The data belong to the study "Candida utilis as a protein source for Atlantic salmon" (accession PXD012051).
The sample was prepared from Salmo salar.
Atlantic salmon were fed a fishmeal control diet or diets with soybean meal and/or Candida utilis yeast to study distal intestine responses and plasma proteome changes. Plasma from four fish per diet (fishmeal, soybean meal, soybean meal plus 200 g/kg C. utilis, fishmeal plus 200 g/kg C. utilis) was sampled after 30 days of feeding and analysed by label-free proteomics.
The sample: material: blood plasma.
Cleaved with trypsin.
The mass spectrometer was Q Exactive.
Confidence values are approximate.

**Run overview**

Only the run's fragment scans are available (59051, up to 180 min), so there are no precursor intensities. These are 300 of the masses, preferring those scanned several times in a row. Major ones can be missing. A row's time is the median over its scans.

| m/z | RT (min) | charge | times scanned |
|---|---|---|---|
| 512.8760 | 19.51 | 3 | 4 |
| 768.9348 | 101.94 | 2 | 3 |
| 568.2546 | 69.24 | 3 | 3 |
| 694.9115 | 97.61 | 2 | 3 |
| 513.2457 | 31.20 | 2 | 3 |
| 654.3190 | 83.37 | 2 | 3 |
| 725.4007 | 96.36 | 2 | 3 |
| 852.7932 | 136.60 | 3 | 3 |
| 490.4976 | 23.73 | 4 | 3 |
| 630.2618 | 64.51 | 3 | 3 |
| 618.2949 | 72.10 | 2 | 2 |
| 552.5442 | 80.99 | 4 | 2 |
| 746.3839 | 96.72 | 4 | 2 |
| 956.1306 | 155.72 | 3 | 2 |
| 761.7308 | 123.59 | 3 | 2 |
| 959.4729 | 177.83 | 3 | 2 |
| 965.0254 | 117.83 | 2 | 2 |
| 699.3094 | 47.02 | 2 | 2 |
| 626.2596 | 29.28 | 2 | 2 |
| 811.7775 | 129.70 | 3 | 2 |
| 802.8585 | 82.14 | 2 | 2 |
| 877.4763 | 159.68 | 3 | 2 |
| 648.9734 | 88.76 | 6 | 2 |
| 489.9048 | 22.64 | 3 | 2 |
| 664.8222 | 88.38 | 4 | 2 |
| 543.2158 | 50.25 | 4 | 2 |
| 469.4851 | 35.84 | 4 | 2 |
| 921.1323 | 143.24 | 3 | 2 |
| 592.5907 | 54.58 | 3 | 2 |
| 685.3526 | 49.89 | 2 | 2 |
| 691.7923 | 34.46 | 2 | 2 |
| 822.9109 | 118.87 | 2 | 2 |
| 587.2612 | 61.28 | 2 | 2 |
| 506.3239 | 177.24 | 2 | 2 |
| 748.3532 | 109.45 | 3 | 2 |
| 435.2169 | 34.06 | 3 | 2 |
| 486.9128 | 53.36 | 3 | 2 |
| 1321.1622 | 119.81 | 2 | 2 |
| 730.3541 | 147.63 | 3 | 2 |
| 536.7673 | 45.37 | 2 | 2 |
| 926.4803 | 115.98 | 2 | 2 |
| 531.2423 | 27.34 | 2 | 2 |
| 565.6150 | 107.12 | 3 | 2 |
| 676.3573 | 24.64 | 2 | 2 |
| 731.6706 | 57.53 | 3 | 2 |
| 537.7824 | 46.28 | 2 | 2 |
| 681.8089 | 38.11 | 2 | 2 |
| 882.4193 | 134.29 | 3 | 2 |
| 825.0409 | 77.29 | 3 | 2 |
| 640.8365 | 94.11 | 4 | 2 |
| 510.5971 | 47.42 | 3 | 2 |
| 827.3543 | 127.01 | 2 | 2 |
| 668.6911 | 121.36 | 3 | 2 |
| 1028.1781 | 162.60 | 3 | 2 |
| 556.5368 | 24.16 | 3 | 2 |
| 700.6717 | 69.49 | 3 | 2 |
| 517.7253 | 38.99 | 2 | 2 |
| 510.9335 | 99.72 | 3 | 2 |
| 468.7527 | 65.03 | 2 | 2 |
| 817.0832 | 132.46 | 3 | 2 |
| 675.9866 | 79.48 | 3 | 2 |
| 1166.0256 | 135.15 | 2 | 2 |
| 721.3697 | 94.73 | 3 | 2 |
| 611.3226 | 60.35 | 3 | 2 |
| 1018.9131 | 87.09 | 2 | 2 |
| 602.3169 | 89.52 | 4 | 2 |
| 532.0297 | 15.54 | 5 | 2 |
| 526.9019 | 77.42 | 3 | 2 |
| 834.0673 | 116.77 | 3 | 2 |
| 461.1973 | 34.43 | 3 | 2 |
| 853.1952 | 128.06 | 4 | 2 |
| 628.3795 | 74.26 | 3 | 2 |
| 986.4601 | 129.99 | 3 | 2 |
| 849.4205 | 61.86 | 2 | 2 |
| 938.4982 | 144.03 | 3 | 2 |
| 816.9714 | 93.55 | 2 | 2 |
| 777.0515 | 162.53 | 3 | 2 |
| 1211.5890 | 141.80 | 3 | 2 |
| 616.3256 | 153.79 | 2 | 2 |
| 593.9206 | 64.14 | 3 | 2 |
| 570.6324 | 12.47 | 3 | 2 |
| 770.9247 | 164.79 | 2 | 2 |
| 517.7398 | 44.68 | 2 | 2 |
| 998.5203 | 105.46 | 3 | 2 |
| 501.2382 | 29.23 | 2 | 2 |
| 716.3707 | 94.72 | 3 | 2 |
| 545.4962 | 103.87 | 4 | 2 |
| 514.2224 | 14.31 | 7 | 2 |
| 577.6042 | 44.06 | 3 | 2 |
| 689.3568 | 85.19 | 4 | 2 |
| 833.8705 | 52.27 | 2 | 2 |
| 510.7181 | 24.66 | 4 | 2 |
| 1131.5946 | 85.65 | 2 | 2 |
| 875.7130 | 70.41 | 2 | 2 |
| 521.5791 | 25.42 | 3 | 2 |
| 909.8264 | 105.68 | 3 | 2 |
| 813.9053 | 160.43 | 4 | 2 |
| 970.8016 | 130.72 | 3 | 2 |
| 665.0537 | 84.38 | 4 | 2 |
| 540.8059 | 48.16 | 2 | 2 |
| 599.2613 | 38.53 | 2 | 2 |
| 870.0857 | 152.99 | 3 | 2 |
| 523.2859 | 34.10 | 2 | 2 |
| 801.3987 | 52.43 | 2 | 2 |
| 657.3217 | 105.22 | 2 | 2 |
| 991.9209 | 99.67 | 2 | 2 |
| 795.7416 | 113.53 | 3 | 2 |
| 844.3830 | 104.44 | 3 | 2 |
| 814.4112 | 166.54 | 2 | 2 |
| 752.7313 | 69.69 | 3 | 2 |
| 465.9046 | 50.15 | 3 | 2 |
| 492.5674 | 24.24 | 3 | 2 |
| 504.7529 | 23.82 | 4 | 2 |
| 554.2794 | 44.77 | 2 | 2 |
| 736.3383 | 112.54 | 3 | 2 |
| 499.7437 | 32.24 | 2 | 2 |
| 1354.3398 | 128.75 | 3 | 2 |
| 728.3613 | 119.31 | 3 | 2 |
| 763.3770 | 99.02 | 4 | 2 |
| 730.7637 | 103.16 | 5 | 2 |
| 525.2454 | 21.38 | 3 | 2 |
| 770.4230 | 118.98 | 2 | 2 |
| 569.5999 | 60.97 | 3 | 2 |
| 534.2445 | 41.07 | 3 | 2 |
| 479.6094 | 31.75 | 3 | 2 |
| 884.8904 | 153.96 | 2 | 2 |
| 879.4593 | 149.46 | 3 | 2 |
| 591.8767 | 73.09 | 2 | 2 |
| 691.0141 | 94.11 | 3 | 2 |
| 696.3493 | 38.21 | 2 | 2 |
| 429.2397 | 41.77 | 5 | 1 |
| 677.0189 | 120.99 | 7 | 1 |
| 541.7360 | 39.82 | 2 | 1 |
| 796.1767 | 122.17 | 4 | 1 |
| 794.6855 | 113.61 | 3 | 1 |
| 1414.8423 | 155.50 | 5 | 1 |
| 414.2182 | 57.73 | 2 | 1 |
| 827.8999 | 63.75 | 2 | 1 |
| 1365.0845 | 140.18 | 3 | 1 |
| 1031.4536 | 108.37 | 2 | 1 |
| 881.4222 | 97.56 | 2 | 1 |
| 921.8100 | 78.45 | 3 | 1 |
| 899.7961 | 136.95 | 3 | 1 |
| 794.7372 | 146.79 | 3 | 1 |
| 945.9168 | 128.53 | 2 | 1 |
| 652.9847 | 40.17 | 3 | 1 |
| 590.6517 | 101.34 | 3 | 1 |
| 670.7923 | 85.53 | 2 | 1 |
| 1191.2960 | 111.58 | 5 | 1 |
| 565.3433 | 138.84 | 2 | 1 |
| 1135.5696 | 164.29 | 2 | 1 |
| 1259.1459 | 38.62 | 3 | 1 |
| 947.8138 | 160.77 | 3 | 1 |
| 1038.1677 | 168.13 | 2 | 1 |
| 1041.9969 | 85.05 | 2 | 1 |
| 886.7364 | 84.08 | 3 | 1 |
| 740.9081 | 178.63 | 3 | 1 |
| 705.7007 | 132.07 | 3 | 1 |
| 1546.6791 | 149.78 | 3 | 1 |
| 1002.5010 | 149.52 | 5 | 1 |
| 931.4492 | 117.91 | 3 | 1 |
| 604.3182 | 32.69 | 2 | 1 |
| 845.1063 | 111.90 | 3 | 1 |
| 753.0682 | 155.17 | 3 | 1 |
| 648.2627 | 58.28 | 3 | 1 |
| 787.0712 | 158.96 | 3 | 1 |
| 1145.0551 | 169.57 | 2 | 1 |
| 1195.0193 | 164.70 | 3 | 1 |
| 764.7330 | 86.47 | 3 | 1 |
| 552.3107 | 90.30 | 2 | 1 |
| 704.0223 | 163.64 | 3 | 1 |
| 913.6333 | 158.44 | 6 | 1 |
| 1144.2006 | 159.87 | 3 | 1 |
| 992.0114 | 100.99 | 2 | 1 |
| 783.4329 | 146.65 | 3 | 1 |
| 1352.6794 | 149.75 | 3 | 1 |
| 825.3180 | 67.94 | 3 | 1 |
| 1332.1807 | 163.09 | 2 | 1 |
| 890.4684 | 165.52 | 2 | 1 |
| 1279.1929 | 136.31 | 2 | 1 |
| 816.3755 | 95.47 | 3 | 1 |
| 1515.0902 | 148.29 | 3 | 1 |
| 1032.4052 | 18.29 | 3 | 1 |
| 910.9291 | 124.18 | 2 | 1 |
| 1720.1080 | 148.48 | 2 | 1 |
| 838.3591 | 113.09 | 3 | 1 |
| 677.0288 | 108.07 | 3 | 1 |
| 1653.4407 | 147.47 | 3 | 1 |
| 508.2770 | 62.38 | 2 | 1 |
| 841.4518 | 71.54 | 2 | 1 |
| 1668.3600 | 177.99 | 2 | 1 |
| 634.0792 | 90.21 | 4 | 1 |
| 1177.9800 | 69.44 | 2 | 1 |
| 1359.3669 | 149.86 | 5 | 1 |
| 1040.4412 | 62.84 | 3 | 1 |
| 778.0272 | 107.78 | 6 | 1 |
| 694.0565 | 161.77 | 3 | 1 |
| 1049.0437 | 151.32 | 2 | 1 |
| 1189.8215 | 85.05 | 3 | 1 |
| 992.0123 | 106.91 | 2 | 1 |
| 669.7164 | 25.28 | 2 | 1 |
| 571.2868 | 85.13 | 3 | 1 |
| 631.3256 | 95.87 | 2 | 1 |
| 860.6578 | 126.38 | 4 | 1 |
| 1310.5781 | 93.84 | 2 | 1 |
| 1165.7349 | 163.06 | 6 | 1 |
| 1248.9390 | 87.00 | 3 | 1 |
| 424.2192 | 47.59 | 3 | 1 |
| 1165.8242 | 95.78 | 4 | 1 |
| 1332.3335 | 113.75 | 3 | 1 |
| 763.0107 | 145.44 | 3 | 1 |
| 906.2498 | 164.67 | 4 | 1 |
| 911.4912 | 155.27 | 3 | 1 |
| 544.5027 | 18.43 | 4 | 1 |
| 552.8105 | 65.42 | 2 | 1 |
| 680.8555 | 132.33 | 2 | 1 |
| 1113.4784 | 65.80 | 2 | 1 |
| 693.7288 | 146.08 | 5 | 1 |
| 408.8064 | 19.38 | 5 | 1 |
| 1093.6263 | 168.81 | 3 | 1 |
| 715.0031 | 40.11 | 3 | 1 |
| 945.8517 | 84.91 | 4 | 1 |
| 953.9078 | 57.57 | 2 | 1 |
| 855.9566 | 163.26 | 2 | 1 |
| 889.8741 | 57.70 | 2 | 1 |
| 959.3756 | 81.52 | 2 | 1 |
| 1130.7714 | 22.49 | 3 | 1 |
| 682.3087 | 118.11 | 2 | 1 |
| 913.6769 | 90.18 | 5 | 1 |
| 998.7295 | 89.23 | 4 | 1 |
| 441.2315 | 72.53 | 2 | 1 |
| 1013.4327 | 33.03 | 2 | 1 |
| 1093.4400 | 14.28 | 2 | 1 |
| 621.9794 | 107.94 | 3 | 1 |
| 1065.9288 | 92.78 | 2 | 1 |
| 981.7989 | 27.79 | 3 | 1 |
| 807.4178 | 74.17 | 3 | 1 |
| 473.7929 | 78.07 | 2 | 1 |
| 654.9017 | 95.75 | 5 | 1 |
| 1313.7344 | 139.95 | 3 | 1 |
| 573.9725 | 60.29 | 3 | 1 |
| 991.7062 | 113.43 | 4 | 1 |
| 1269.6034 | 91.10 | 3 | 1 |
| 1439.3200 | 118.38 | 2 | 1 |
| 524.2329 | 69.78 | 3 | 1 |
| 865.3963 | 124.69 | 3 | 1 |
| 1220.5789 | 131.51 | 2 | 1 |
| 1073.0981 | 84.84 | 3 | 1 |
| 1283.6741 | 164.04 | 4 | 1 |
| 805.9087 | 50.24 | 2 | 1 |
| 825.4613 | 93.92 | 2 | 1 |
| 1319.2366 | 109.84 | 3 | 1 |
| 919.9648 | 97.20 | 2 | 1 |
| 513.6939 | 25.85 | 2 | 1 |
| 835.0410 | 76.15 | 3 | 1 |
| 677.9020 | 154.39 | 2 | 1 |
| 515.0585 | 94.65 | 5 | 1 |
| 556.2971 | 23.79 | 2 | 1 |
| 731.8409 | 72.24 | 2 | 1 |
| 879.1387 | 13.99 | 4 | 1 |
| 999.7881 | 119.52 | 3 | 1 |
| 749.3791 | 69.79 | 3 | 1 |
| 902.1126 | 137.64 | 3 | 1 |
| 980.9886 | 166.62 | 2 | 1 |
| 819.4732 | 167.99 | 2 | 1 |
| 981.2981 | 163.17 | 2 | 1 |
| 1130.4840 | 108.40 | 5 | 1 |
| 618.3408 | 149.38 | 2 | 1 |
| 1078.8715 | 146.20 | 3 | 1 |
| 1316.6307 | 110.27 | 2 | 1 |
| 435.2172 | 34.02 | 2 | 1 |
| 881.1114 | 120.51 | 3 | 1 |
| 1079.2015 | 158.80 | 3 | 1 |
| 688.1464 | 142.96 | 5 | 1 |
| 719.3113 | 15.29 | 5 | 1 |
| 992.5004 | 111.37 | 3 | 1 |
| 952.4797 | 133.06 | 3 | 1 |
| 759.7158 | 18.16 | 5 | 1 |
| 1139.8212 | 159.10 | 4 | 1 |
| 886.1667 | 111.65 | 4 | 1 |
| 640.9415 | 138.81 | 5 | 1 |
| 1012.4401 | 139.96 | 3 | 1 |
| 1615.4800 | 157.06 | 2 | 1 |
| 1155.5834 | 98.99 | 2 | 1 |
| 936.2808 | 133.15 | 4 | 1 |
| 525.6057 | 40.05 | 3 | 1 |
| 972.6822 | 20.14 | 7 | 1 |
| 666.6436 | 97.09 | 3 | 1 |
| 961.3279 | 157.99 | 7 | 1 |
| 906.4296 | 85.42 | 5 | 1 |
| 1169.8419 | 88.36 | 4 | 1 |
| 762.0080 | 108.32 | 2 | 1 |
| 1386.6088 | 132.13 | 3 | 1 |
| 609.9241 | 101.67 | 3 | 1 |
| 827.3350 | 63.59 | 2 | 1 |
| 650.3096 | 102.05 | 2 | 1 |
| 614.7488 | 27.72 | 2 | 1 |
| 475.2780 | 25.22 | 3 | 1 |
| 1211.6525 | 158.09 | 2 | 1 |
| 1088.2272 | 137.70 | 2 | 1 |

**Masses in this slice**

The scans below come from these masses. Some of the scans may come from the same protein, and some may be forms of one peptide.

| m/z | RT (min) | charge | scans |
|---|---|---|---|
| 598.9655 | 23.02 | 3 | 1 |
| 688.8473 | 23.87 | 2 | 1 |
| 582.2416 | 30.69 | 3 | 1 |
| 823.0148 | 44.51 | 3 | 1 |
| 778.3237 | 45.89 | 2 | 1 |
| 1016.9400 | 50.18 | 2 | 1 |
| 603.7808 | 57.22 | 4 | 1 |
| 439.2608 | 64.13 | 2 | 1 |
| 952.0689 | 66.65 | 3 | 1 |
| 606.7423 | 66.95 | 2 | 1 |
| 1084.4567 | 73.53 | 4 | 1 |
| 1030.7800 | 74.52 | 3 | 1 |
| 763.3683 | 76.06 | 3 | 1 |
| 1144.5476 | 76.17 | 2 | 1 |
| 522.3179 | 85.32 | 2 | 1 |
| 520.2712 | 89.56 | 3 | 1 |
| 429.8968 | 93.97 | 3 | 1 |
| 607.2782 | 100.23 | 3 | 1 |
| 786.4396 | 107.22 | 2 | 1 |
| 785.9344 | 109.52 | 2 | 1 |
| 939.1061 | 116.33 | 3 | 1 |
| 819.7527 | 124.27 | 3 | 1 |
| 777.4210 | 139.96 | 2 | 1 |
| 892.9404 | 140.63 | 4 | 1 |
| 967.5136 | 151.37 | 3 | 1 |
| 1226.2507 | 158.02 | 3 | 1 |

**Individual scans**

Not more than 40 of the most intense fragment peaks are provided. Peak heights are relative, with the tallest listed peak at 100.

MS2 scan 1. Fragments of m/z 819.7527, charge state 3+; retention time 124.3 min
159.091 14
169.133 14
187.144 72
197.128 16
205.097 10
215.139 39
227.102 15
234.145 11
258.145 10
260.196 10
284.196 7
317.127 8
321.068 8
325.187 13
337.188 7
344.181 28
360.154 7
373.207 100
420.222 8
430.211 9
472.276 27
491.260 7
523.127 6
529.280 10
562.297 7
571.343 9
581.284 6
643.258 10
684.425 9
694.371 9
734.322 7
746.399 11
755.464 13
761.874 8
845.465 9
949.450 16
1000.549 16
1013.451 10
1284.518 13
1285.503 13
Assignment: TIEIGMYTGYNTLNMALVVPEK
Match probability: 0.90
From: Catechol O-methyltransferase domain-containing protein 1-like (LOC106577229, A0A1S3N5N5)
Fragment assignments:
187.144	a(2)
197.128	b(2)-H2O
215.139	b(2)
227.102	internal PE
258.145	y(2)-H2O
284.196	internal ALV
317.127	internal NMA
344.181	b(3)
373.207	y(3)
430.211	internal LNMA
472.276	y(4)
571.343	y(5)
684.425	y(6)
746.399	y(13)++
755.464	y(7)
1000.549	y(9)

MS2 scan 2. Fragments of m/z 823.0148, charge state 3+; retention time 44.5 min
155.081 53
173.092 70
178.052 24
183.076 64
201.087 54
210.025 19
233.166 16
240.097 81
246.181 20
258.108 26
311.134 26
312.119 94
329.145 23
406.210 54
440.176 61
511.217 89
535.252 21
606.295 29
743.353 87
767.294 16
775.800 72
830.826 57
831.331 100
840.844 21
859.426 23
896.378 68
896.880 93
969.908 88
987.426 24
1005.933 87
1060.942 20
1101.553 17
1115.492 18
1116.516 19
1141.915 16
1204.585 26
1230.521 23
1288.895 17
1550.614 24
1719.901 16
Assignment: EAEQAFLQC[Carbamidomethyl]C[Carbamidomethyl]DKEDHAEC[Carbamidomethyl]VK
Match probability: 0.98
From: Albumin 2-like (LOC106570911, A0A1S3M7K5)
Fragment assignments:
173.092	a(2)
183.076	b(2)-H2O
201.087	b(2)
240.097	internal EQ-H2O
246.181	y(2)
258.108	internal EQ
311.134	internal AEQ-H2O
312.119	b(3)-H2O
329.145	internal AEQ
406.210	y(3)
440.176	b(4)-H2O
511.217	b(5)-H2O
535.252	y(4)
606.295	y(5)
743.353	y(6)
767.294	y(12)-NH3++
775.800	y(12)++
830.826	y(13)-H2O++
831.331	y(13)-NH3++
896.378	y(14)++
896.880	y(14)++ isotope
969.908	y(15)++
987.426	y(8)
1060.942	y(17)-NH3++
1230.521	y(10)
1550.614	y(12)

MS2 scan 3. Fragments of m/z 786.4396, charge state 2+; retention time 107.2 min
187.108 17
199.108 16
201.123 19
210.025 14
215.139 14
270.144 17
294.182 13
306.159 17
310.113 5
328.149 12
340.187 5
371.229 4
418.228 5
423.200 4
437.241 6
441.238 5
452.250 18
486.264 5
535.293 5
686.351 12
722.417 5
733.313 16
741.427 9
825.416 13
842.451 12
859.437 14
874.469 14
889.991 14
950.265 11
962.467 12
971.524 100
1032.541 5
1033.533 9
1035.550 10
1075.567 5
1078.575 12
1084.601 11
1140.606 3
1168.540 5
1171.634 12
Assignment: SVTLSLPPLEGMTVK
Match probability: 0.90
From: von Willebrand factor (vwf, A0ABM3CDC4)
Fragment assignments:
187.108	b(2)
270.144	b(3)-H2O
340.187	internal PLE
437.241	internal PPLE
486.264	y(9)++
535.293	y(5)
874.469	y(8)
971.524	y(9)
1084.601	y(10)
1171.634	y(11)

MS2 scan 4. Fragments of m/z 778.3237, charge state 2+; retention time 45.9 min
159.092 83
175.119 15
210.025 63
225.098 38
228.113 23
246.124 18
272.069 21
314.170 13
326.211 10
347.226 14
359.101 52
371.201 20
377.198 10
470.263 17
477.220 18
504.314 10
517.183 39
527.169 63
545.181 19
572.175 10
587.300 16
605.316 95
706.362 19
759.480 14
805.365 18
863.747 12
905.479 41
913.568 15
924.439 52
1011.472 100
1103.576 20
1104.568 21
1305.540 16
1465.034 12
Assignment: C[Carbamidomethyl]Q[Ammonia-loss]SWSSMTPHSHK
Match probability: 0.75
Other possibilities: none of these, 0.25
From: Plasminogen (plg, A0A1S3S8H0), if the peptide is right
Fragment assignments:
159.092	imm(W)
225.098	internal HS
272.069	b(2)
359.101	b(3)
371.201	y(3)
517.183	a(4)
527.169	b(4)-H2O
545.181	b(4)
587.300	y(5)-H2O
605.316	y(5)
706.362	y(6)
924.439	y(8)
1011.472	y(9)

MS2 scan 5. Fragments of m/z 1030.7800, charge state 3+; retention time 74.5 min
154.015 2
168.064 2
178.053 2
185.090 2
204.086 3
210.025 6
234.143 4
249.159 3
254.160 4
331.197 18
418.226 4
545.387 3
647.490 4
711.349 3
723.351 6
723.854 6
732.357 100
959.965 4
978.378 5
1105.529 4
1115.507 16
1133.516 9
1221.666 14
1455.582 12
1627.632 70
Assignment: YLEEDYC[Carbamidomethyl]RNPDGDPRPWC[Carbamidomethyl]FTTSPSK
Match probability: 0.60
Other possibilities: none of these, 0.40
From: Plasminogen (plg, A0A1S3S8H0), if the peptide is right
Fragment assignments:
185.090	internal SP
234.143	y(2)
249.159	a(2)
254.160	internal PR
331.197	y(3)
418.226	y(4)
723.351	y(12)-H2O++
723.854	y(12)-H2O++ isotope
732.357	y(12)++
1455.582	b(11)
1627.632	b(13)

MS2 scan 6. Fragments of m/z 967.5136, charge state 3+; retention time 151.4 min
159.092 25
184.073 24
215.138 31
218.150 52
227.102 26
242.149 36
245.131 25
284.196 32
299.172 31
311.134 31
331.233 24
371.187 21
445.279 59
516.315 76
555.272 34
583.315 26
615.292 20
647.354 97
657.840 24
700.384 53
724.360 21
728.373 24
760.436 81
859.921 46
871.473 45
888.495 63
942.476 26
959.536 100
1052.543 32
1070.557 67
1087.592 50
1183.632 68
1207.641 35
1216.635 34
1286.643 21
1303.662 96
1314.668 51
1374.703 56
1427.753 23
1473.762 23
Assignment: LKTLEDPWSIMLVASEQAQLMANLAK
Match probability: 0.99
From: Catechol O-methyltransferase domain-containing protein 1-like (LOC106577229, A0A1S3N5N5)
Fragment assignments:
159.092	imm(W)
215.138	internal TL
218.150	y(2)
242.149	internal QL
245.131	internal IM
284.196	internal LVA
299.172	internal ANL
331.233	y(3)
445.279	y(4)
516.315	y(5)
583.315	b(10)-H2O++
615.292	internal PWSIM
647.354	y(6)
657.840	b(11)++
700.384	b(6)
760.436	y(7)
871.473	y(8)-NH3
888.495	y(8)
959.536	y(9)
1052.543	y(19)++
1070.557	b(9)
1087.592	y(10)
1183.632	b(10)
1216.635	y(11)
1286.643	y(12)-NH3
1303.662	y(12)
1314.668	b(11)
1374.703	y(13)
1427.753	b(12)
1473.762	y(14)

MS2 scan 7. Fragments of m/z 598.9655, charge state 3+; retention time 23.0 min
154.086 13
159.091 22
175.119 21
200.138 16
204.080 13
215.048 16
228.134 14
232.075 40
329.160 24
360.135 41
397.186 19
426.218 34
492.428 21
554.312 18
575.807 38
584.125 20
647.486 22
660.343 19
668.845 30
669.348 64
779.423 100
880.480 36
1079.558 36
Assignment: AC[Carbamidomethyl]QVWAAQTPQKHNR
Match probability: 0.99
From: Plasminogen (plg, A0A1S3S8H0)
Fragment assignments:
159.091	imm(W)
175.119	y(1)
200.138	internal QV-CO
204.080	a(2)
228.134	internal QV
232.075	b(2)
329.160	internal WAA
360.135	b(3)
426.218	y(3)
554.312	y(4)
575.807	y(10)++
660.343	y(11)-NH3++
668.845	y(11)++
779.423	y(6)
880.480	y(7)
1079.558	y(9)

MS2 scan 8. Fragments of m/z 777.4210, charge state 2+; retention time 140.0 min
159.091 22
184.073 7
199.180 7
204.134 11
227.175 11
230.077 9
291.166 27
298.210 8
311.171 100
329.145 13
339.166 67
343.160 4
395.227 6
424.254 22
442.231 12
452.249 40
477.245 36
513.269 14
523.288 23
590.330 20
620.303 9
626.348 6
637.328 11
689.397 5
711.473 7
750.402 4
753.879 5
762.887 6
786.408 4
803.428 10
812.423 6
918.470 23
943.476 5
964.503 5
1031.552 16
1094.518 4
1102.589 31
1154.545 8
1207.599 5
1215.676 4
Assignment: [Gln->pyro-Glu]-QGGIIAIDNVLWSGK
Match probability: 0.99
From: Catechol O-methyltransferase domain-containing protein 1-like (LOC106577229, A0A1S3N5N5)
Fragment assignments:
159.091	imm(W)
199.180	internal II-CO
204.134	y(2)
227.175	internal II
230.077	internal DN
291.166	y(3)
298.210	internal IIA
311.171	a(4)
329.145	internal DNV
339.166	b(4)
343.160	internal IDN
424.254	a(5)
442.231	internal IDNV
452.249	b(5)
477.245	y(4)
523.288	b(6)
590.330	y(5)
689.397	y(6)
786.408	y(7)-NH3
918.470	y(8)
964.503	b(10)
1031.552	y(9)
1102.589	y(10)
1215.676	y(11)

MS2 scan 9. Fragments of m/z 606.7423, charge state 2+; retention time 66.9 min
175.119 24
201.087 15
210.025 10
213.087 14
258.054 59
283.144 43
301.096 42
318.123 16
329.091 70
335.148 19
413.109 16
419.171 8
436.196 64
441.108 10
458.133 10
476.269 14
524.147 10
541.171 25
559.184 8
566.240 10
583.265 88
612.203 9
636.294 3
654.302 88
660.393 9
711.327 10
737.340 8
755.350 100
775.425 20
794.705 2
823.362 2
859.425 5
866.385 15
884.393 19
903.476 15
Assignment: C[Carbamidomethyl]N[Ammonia-loss]AETAFTC[Carbamidomethyl]R
Match probability: 0.75
Other possibilities: none of these, 0.25
From: Plasminogen (plg, A0A1S3S8H0), if the peptide is right
Fragment assignments:
175.119	y(1)
201.087	internal AE
258.054	b(2)
301.096	a(3)
318.123	y(2)-NH3
329.091	b(3)
335.148	y(2)
419.171	y(3)-NH3
436.196	y(3)
441.108	b(4)-NH3
458.133	b(4)
541.171	b(5)-H2O
559.184	b(5)
566.240	y(4)-NH3
583.265	y(4)
612.203	b(6)-H2O
636.294	y(5)-H2O
654.302	y(5)
737.340	y(6)-H2O
755.350	y(6)
866.385	y(7)-H2O
884.393	y(7)

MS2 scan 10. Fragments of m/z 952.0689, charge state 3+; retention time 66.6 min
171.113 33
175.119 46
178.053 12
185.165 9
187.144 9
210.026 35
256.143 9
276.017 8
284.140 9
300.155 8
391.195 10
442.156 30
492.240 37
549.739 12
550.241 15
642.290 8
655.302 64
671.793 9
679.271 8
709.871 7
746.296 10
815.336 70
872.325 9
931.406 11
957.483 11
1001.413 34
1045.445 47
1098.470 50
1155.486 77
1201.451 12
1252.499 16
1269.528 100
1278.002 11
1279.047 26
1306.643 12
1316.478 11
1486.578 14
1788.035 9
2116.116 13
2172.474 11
Assignment: GLESNNC[Carbamidomethyl]RNPDNDVNGPWC[Carbamidomethyl]YTTDR
Match probability: 0.99
From: Plasminogen (plg, A0A1S3S8H0)
Fragment assignments:
171.113	b(2)
175.119	y(1)
256.143	internal PW-CO
284.140	internal PW
300.155	b(3)
391.195	y(3)
442.156	internal PDND
492.240	y(4)
549.739	y(8)++
550.241	y(8)++ isotope
655.302	y(5)
815.336	y(6)
931.406	b(8)
1001.413	y(7)
1045.445	b(9)
1098.470	y(8)
1155.486	y(9)
1252.499	y(10)-NH3
1269.528	y(10)
1486.578	b(13)

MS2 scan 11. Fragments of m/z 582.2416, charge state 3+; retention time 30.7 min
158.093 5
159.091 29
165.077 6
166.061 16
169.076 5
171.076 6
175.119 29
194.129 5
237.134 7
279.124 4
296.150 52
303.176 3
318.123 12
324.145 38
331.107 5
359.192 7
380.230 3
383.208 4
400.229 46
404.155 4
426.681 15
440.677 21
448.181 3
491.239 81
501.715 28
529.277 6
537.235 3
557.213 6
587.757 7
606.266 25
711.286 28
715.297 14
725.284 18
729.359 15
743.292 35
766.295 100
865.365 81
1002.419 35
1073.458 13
Assignment: HWSC[Carbamidomethyl]TAHVC[Carbamidomethyl]DGVC[Carbamidomethyl]R
Match probability: 0.99
From: von Willebrand factor (vwf, A0ABM3CDC4)
Fragment assignments:
158.093	y(1)-NH3
159.091	imm(W)
175.119	y(1)
237.134	internal HV
296.150	a(2)
318.123	y(2)-NH3
324.145	b(2)
440.677	b(7)++
491.239	y(4)
501.715	y(8)++
537.235	y(9)++
587.757	y(10)++
606.266	y(5)
711.286	y(12)++
715.297	a(6)
725.284	b(6)-H2O
743.292	b(6)
766.295	y(6)
865.365	y(7)
1002.419	y(8)
1073.458	y(9)

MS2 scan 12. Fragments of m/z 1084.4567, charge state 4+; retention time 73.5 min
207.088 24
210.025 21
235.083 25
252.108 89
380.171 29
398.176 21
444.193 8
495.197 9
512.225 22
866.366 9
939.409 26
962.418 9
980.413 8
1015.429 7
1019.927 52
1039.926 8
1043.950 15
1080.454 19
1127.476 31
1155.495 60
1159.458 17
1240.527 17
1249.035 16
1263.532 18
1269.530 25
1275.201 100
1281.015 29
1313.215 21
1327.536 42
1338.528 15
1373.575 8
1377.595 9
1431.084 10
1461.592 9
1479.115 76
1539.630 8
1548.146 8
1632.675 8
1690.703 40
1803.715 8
Assignment: YPHNPNMTPSTHPNADLESNFC[Carbamidomethyl]RN[Deamidated]PDGDSEGPWC[Carbamidomethyl]YTR
Match probability: 0.30
Other possibilities: YPHNPNMTPSTHPN[Deamidated]ADLESNFC[Carbamidomethyl]RNPDGDSEGPWC[Carbamidomethyl]YTR, 0.25; YPHNPNMTPSTHPNADLESN[Deamidated]FC[Carbamidomethyl]RNPDGDSEGPWC[Carbamidomethyl]YTR, 0.20; none of these, 0.25
Same sequence; the site is what is uncertain.
From: Plasminogen (plg, A0A1S3S8H0), if the peptide is right
Fragment assignments (top candidate):
252.108	internal HN
380.171	b(3)-H2O
398.176	b(3)
444.193	internal PNMT
495.197	b(4)-NH3
512.225	b(4)
939.409	y(7)
1043.950	b(19)-NH3++
1127.476	y(29)+++
1155.495	y(9)
1240.527	b(11)
1275.201	y(33)+++
1281.015	y(21)++
1313.215	y(34)+++
1327.536	y(11)
1338.528	y(22)++
1377.595	b(12)
1431.084	y(24)++
1539.630	y(13)
1548.146	y(26)++
1690.703	y(29)++

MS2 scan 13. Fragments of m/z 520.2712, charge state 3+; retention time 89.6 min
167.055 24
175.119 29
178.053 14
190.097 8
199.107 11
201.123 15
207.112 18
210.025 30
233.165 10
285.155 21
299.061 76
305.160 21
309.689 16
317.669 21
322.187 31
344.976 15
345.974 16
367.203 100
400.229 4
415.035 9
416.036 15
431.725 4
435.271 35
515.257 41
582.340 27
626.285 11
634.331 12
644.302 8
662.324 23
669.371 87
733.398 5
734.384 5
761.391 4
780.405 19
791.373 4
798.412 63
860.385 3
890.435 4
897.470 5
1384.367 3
Assignment: DRKDFVESFIFR
Match probability: 0.99
From: Albumin 2-like (LOC106570911, A0A1S3M7K5)
Fragment assignments:
175.119	y(1)
305.160	y(2)-NH3
322.187	y(2)
400.229	b(3)
435.271	y(3)
515.257	b(4)
582.340	y(4)
634.331	a(5)
662.324	b(5)
669.371	y(5)
733.398	a(6)
761.391	b(6)
780.405	y(6)-H2O
798.412	y(6)
890.435	b(7)

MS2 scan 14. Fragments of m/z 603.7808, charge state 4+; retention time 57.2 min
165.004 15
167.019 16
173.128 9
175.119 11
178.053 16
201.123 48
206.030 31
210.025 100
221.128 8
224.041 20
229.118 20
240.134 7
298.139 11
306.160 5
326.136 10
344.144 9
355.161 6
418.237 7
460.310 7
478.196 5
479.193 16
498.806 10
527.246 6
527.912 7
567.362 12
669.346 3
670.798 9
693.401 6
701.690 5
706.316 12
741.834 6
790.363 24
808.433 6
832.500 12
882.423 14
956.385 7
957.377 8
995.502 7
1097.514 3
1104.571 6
Assignment: DLSLTSESPAADQC[Carbamidomethyl]EDFKKDR
Match probability: 0.99
From: Albumin 2-like (LOC106570911, A0A1S3M7K5)
Fragment assignments:
175.119	y(1)
201.123	a(2)
229.118	b(2)
240.134	internal PAA
298.139	b(3)-H2O
355.161	internal PAAD
418.237	y(3)
527.246	y(13)+++
670.798	y(10)++
693.401	y(5)
706.316	y(11)++
741.834	y(12)++
790.363	y(13)++
808.433	y(6)
1097.514	y(8)

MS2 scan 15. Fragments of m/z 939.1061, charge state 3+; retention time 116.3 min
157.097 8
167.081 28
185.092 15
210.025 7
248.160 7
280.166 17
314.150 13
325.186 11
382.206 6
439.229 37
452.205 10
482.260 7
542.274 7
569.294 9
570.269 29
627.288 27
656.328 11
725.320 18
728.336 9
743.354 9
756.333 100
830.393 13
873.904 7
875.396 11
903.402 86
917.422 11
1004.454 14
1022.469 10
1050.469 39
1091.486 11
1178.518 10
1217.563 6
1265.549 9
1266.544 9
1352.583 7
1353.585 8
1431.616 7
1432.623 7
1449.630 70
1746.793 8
Assignment: VTPPSQSC[Carbamidomethyl]N[Deamidated]TTVDTSTM[Oxidation]LSRC[Carbamidomethyl]SVLR picked at isotope +1
Match probability: 0.40
Other possibilities: VTPPSQ[Deamidated]SC[Carbamidomethyl]NTTVDTSTM[Oxidation]LSRC[Carbamidomethyl]SVLR picked at isotope +1, 0.15; VTPPSQSC[Carbamidomethyl]NTTVDTSTM[Oxidation]LSRC[Carbamidomethyl]SVLR picked at isotope +2, 0.05; none of these, 0.40
The extra dalton could be deamidation or an isotope peak.
From: von Willebrand factor (vwf, A0ABM3CDC4), if the peptide is right
Fragment assignments (top candidate):
280.166	b(3)-H2O
439.229	y(7)++
482.260	b(5)
569.294	y(9)++
1050.469	y(18)-H2O++

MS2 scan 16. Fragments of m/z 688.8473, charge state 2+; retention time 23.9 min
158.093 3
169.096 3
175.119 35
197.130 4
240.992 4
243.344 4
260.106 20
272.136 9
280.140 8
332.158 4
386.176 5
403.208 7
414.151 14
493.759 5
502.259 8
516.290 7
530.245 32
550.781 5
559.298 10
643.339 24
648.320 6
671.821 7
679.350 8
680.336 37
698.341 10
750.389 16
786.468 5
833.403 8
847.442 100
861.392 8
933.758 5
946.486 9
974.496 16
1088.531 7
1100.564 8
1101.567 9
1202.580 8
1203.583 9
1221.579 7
Assignment: VC[Carbamidomethyl]NRPAYLNNR
Match probability: 0.99
From: Plasminogen (plg, A0A1S3S8H0)
Fragment assignments:
158.093	y(1)-NH3
169.096	internal PA
175.119	y(1)
260.106	b(2)
272.136	y(2)-NH3
332.158	internal PAY
386.176	y(3)-NH3
403.208	y(3)
493.759	y(8)-NH3++
502.259	a(4)
516.290	y(4)
530.245	b(4)
550.781	y(9)-NH3++
559.298	y(9)++
679.350	y(5)
680.336	precursor-NH3++
698.341	b(6)
750.389	y(6)
833.403	a(7)
847.442	y(7)
861.392	b(7)
946.486	a(8)
974.496	b(8)
1088.531	b(9)
1100.564	y(9)-NH3
1101.567	y(9)-NH3 isotope
1202.580	b(10)
1203.583	b(10) isotope

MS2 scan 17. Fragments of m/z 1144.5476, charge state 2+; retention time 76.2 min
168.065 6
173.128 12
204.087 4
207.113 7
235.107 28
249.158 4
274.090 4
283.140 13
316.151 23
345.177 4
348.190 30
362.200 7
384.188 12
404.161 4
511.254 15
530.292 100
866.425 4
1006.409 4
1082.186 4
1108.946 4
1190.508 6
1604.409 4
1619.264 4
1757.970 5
Assignment: SFIYIEKDQEC[Carbamidomethyl]MTIPANTK
Match probability: 0.90
From: Plasminogen (plg, A0A1S3S8H0)
Fragment assignments:
207.113	a(2)
235.107	b(2)
283.140	internal PAN
345.177	y(3)-NH3
348.190	b(3)
362.200	y(3)
384.188	internal PANT
511.254	b(4)
530.292	y(5)

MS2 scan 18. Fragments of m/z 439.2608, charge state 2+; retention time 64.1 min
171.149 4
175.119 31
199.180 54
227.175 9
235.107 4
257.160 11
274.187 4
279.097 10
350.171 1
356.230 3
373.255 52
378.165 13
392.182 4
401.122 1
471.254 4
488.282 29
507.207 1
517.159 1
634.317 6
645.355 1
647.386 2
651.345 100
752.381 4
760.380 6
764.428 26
Assignment: LLYDVVR
Match probability: 0.99
From: Albumin 2-like (LOC106570911, A0A1S3M7K5)
Fragment assignments:
175.119	y(1)
199.180	a(2)
227.175	b(2)
257.160	y(2)-NH3
274.187	y(2)
279.097	internal YD
356.230	y(3)-NH3
373.255	y(3)
378.165	internal YDV
392.182	internal LYD
471.254	y(4)-NH3
488.282	y(4)
634.317	y(5)-NH3
651.345	y(5)
764.428	y(6)

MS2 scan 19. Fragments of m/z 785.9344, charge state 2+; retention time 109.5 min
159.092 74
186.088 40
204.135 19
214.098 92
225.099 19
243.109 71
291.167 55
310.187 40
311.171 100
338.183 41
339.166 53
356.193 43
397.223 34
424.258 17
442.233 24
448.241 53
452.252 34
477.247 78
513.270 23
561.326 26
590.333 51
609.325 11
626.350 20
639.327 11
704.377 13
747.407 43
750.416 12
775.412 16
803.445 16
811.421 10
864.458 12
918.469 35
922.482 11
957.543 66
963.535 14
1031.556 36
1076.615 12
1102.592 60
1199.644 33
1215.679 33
Compared with scan 8, this peptide measures about 17.03 Da heavier. Shared peaks include that scan's y(2), y(3), y(4), y(5), y(8), y(9), y(10) and y(11). Shifted by that mass: that scan's b(4) to 356.193.
Assignment: QGGIIAIDNVLWSGK
Match probability: 0.99
From: Catechol O-methyltransferase domain-containing protein 1-like (LOC106577229, A0A1S3N5N5)
Fragment assignments:
159.092	imm(W)
186.088	b(2)
204.135	y(2)
225.099	b(3)-H2O
243.109	b(3)
291.167	y(3)
338.183	b(4)-H2O
339.166	b(4)-NH3
356.193	b(4)
442.233	internal IDNV
452.252	b(5)-NH3
477.247	y(4)
590.333	y(5)
750.416	b(8)-H2O
803.445	y(7)
864.458	b(9)-H2O
918.469	y(8)
963.535	b(10)-H2O
1031.556	y(9)
1076.615	b(11)-H2O
1102.592	y(10)
1215.679	y(11)
Another precursor seems to contribute: WWGGQPIWITAEK [z=2] - y(4) 448.241, y(5) 561.326, y(6) 747.407, y(8) 957.543, y(11) 1199.644

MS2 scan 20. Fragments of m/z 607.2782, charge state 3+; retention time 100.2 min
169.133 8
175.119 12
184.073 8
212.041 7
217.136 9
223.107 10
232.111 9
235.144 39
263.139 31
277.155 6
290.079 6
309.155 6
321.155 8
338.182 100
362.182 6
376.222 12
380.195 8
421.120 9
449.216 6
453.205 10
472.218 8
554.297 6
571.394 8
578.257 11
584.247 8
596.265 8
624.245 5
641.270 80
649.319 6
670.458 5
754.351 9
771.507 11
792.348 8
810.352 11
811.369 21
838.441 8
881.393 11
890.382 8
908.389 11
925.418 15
Assignment: VYLMEC[Carbamidomethyl]VNGIGMDYR
Match probability: 0.99
From: Plasminogen (plg, A0A1S3S8H0)
Fragment assignments:
175.119	y(1)
235.144	a(2)
263.139	b(2)
277.155	internal YL
290.079	internal EC[Carbamidomethyl]
321.155	y(2)-NH3
338.182	y(2)
376.222	b(3)
421.120	internal MEC[Carbamidomethyl]
453.205	y(3)
584.247	y(4)
624.245	y(5)-NH3
641.270	y(5)
754.351	y(6)
811.369	y(7)
908.389	y(8)-NH3
925.418	y(8)

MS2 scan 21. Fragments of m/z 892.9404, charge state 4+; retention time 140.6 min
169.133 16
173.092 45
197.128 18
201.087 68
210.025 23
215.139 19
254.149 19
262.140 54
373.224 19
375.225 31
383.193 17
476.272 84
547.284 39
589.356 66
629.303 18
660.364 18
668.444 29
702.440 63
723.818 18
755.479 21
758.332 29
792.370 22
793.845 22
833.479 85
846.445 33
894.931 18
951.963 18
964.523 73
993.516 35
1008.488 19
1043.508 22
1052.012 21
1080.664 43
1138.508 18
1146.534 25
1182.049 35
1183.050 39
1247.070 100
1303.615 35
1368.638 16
Assignment: AELSLLGSHGDQDNTLHLNSMEELMMLLTLDK
Match probability: 0.90
From: von Willebrand factor (vwf, A0ABM3CDC4)
Fragment assignments:
173.092	a(2)
197.128	internal TL-H2O
201.087	b(2)
215.139	internal TL
262.140	y(2)
375.225	y(3)
383.193	b(4)-H2O
476.272	y(4)
589.356	y(5)
702.440	y(6)
833.479	y(7)
894.931	b(17)++
964.523	y(8)
1008.488	b(19)++
1052.012	b(20)++
1182.049	b(22)++
1368.638	b(25)++

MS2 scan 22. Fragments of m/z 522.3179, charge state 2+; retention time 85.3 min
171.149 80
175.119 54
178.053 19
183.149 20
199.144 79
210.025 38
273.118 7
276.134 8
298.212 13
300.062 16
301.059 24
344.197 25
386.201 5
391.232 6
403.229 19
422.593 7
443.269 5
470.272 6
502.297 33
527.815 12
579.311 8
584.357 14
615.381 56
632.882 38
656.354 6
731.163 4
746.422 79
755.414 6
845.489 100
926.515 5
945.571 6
Assignment: VVVMLVIDR
Match probability: 0.99
From: von Willebrand factor (vwf, A0ABM3CDC4)
Fragment assignments:
171.149	a(2)
175.119	y(1)
199.144	b(2)
273.118	y(2)-NH3
298.212	b(3)
344.197	internal VML
386.201	y(3)-NH3
403.229	y(3)
443.269	internal VVML
502.297	y(4)
615.381	y(5)
746.422	y(6)
845.489	y(7)

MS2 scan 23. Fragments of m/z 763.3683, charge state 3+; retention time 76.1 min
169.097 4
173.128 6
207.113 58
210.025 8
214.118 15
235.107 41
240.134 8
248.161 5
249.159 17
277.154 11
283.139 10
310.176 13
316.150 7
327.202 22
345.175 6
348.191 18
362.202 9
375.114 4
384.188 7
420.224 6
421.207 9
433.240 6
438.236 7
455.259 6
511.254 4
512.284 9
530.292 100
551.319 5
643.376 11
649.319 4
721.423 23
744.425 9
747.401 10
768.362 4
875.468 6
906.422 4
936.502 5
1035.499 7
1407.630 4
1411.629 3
Same neutral mass as scan 17, at another charge and at about the same time. Shared peaks include scan 17's b(2), b(3), b(4), y(3) and y(5).
Assignment: SFIYIEKDQEC[Carbamidomethyl]MTIPANTK
Match probability: 0.99
From: Plasminogen (plg, A0A1S3S8H0)
Fragment assignments:
169.097	internal PA
207.113	a(2)
235.107	b(2)
248.161	y(2)
249.159	internal IY-CO
277.154	internal IY
283.139	internal PAN
345.175	y(3)-NH3
348.191	b(3)
362.202	y(3)
384.188	internal PANT
433.240	y(4)
438.236	y(8)++
511.254	b(4)
512.284	y(5)-H2O
530.292	y(5)
643.376	y(6)
744.425	y(7)
768.362	y(13)++
875.468	y(8)
1035.499	y(9)
1407.630	y(12)

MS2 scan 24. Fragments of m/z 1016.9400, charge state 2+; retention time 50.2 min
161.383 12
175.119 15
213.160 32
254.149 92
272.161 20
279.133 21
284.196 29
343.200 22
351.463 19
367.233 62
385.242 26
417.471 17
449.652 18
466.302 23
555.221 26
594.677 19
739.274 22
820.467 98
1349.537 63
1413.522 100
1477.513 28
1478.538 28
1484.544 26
Assignment: IVATTAPC[Carbamidomethyl]C[Carbamidomethyl]SGDMITC[Carbamidomethyl]M[Oxidation]K picked at isotope +1
Match probability: 0.55
Other possibilities: IVATTAPC[Carbamidomethyl]C[Carbamidomethyl]SGDM[Oxidation]ITC[Carbamidomethyl]MK picked at isotope +1, 0.05; none of these, 0.40
Same sequence; the site is what is uncertain.
From: Albumin 2-like (LOC106570911, A0A1S3M7K5), if the peptide is right
Fragment assignments (top candidate):
213.160	b(2)
254.149	internal VAT-H2O
272.161	internal VAT
284.196	b(3)
367.233	b(4)-H2O
385.242	b(4)
555.221	y(4)

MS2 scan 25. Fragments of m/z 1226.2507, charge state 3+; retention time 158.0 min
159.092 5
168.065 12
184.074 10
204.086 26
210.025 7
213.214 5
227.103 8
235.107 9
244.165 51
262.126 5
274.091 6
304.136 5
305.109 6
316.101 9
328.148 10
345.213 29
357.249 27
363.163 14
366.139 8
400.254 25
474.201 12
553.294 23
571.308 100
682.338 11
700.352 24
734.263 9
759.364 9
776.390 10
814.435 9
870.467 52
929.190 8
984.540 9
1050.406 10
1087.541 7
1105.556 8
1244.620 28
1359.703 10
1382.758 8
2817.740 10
Assignment: AYQLNSVSELPDNFMEVTDYLC[Carbamidomethyl]TLGLEPETPK picked at isotope +3
Match probability: 0.85
Other possibilities: none of these, 0.15
From: von Willebrand factor (vwf, A0ABM3CDC4)
Fragment assignments:
227.103	internal EP
235.107	b(2)
244.165	y(2)
328.148	internal PET
345.213	y(3)
363.163	b(3)
474.201	internal PDNF
553.294	y(5)-H2O
571.308	y(5)
682.338	y(6)-H2O
700.352	y(6)
759.364	b(7)-NH3
776.390	b(7)
870.467	y(8)
1087.541	b(10)-H2O
1105.556	b(10)
1244.620	y(11)

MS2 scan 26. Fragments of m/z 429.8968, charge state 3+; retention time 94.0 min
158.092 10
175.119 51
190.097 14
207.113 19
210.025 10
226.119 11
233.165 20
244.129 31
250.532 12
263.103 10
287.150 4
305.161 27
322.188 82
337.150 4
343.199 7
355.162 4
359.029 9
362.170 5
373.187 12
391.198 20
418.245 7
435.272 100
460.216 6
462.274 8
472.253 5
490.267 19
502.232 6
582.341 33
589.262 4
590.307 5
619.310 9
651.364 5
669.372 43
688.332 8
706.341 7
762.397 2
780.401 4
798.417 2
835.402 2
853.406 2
Against scan 13, this peptide measures about 271.12 Da lighter. Recurring here: that scan's y(1), y(2), y(3), y(4), y(5) and y(6). Shifted by that mass: that scan's b(4) to 244.129 (b(2) here), b(5) to 391.198 (b(3) here), b(6) to 490.267 (b(4) here), b(7) to 619.310 (b(5) here).
Assignment: KDFVESFIFR
Match probability: 0.99
From: Albumin 2-like (LOC106570911, A0A1S3M7K5)
Fragment assignments:
158.092	y(1)-NH3
175.119	y(1)
226.119	b(2)-H2O
244.129	b(2)
263.103	internal DF
305.161	y(2)-NH3
322.188	y(2)
362.170	internal DFV
373.187	b(3)-H2O
391.198	b(3)
418.245	y(3)-NH3
435.272	y(3)
462.274	a(4)
472.253	b(4)-H2O
490.267	b(4)
582.341	y(4)
619.310	b(5)
651.364	y(5)-H2O
669.372	y(5)
688.332	b(6)-H2O
706.341	b(6)
780.401	y(6)-H2O
798.417	y(6)
835.402	b(7)-H2O
853.406	b(7)

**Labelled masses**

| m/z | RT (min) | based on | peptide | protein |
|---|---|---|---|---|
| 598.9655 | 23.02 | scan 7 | AC[Carbamidomethyl]QVWAAQTPQKHNR | plg |
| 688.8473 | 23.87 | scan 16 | VC[Carbamidomethyl]NRPAYLNNR | plg |
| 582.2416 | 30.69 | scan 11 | HWSC[Carbamidomethyl]TAHVC[Carbamidomethyl]DGVC[Carbamidomethyl]R | vwf |
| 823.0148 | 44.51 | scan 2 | EAEQAFLQC[Carbamidomethyl]C[Carbamidomethyl]DKEDHAEC[Carbamidomethyl]VK | Albumin 2-like (A0A1S3M7K5) |
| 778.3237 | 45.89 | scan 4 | C[Carbamidomethyl]Q[Ammonia-loss]SWSSMTPHSHK (uncertain) | plg, if the peptide is right |
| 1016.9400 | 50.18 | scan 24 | IVATTAPC[Carbamidomethyl]C[Carbamidomethyl]SGDMITC[Carbamidomethyl]M[Oxidation]K picked at isotope +1 (uncertain) | Albumin 2-like (A0A1S3M7K5), if the peptide is right |
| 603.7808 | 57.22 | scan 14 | DLSLTSESPAADQC[Carbamidomethyl]EDFKKDR | Albumin 2-like (A0A1S3M7K5) |
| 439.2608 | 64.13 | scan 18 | LLYDVVR | Albumin 2-like (A0A1S3M7K5) |
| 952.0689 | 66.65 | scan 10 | GLESNNC[Carbamidomethyl]RNPDNDVNGPWC[Carbamidomethyl]YTTDR | plg |
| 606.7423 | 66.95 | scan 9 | C[Carbamidomethyl]N[Ammonia-loss]AETAFTC[Carbamidomethyl]R (uncertain) | plg, if the peptide is right |
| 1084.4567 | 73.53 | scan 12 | YPHNPNMTPSTHPNADLESNFC[Carbamidomethyl]RN[Deamidated]PDGDSEGPWC[Carbamidomethyl]YTR (only a guess) | plg, if the peptide is right |
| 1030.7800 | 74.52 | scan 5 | YLEEDYC[Carbamidomethyl]RNPDGDPRPWC[Carbamidomethyl]FTTSPSK (uncertain) | plg, if the peptide is right |
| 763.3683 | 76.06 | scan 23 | SFIYIEKDQEC[Carbamidomethyl]MTIPANTK | plg |
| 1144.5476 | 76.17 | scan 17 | SFIYIEKDQEC[Carbamidomethyl]MTIPANTK | plg |
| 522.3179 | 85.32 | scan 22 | VVVMLVIDR | vwf |
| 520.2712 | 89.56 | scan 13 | DRKDFVESFIFR | Albumin 2-like (A0A1S3M7K5) |
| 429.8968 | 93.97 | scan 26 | KDFVESFIFR | Albumin 2-like (A0A1S3M7K5) |
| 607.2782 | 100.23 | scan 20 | VYLMEC[Carbamidomethyl]VNGIGMDYR | plg |
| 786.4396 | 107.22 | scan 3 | SVTLSLPPLEGMTVK | vwf |
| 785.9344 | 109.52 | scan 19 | QGGIIAIDNVLWSGK | Catechol O-methyltransferase domain-containing protein 1-like (A0A1S3N5N5) |
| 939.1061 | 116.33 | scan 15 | VTPPSQSC[Carbamidomethyl]N[Deamidated]TTVDTSTM[Oxidation]LSRC[Carbamidomethyl]SVLR picked at isotope +1 (only a guess) | vwf, if the peptide is right |
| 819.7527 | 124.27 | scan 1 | TIEIGMYTGYNTLNMALVVPEK | Catechol O-methyltransferase domain-containing protein 1-like (A0A1S3N5N5) |
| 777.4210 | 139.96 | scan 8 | [Gln->pyro-Glu]-QGGIIAIDNVLWSGK | Catechol O-methyltransferase domain-containing protein 1-like (A0A1S3N5N5) |
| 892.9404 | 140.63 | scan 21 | AELSLLGSHGDQDNTLHLNSMEELMMLLTLDK | vwf |
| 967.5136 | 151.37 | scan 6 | LKTLEDPWSIMLVASEQAQLMANLAK | Catechol O-methyltransferase domain-containing protein 1-like (A0A1S3N5N5) |
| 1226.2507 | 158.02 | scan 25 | AYQLNSVSELPDNFMEVTDYLC[Carbamidomethyl]TLGLEPETPK picked at isotope +3 | vwf |

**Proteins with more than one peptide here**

- Scans 1, 6, 8 and 19: 3 peptides of Catechol O-methyltransferase domain-containing protein 1-like (LOC106577229, A0A1S3N5N5). These scans cover residues 59-84, 91-112 and 189-203 of its 247 residues.
- Scans 2, 13, 14, 18 and 26: 5 peptides of Albumin 2-like (LOC106570911, A0A1S3M7K5). These scans cover residues 127-157, 372-391 and 551-557 of its 608 residues. Scan 24 may belong here too.
- Scans 3, 11, 21, 22 and 25: 5 peptides of von Willebrand factor (vwf, A0ABM3CDC4). These scans cover residues 442-456, 854-867, 1423-1454, 1853-1861 and 1892-1923 of its 2891 residues. Scan 15 may belong here too.
- Scans 7, 10, 16, 17, 20 and 23: 5 peptides of Plasminogen (plg, A0A1S3S8H0). These scans cover residues 62-80, 97-111, 294-308, 521-544 and 722-732 of its 805 residues. Scans 4, 5, 9 and 12 may belong here too.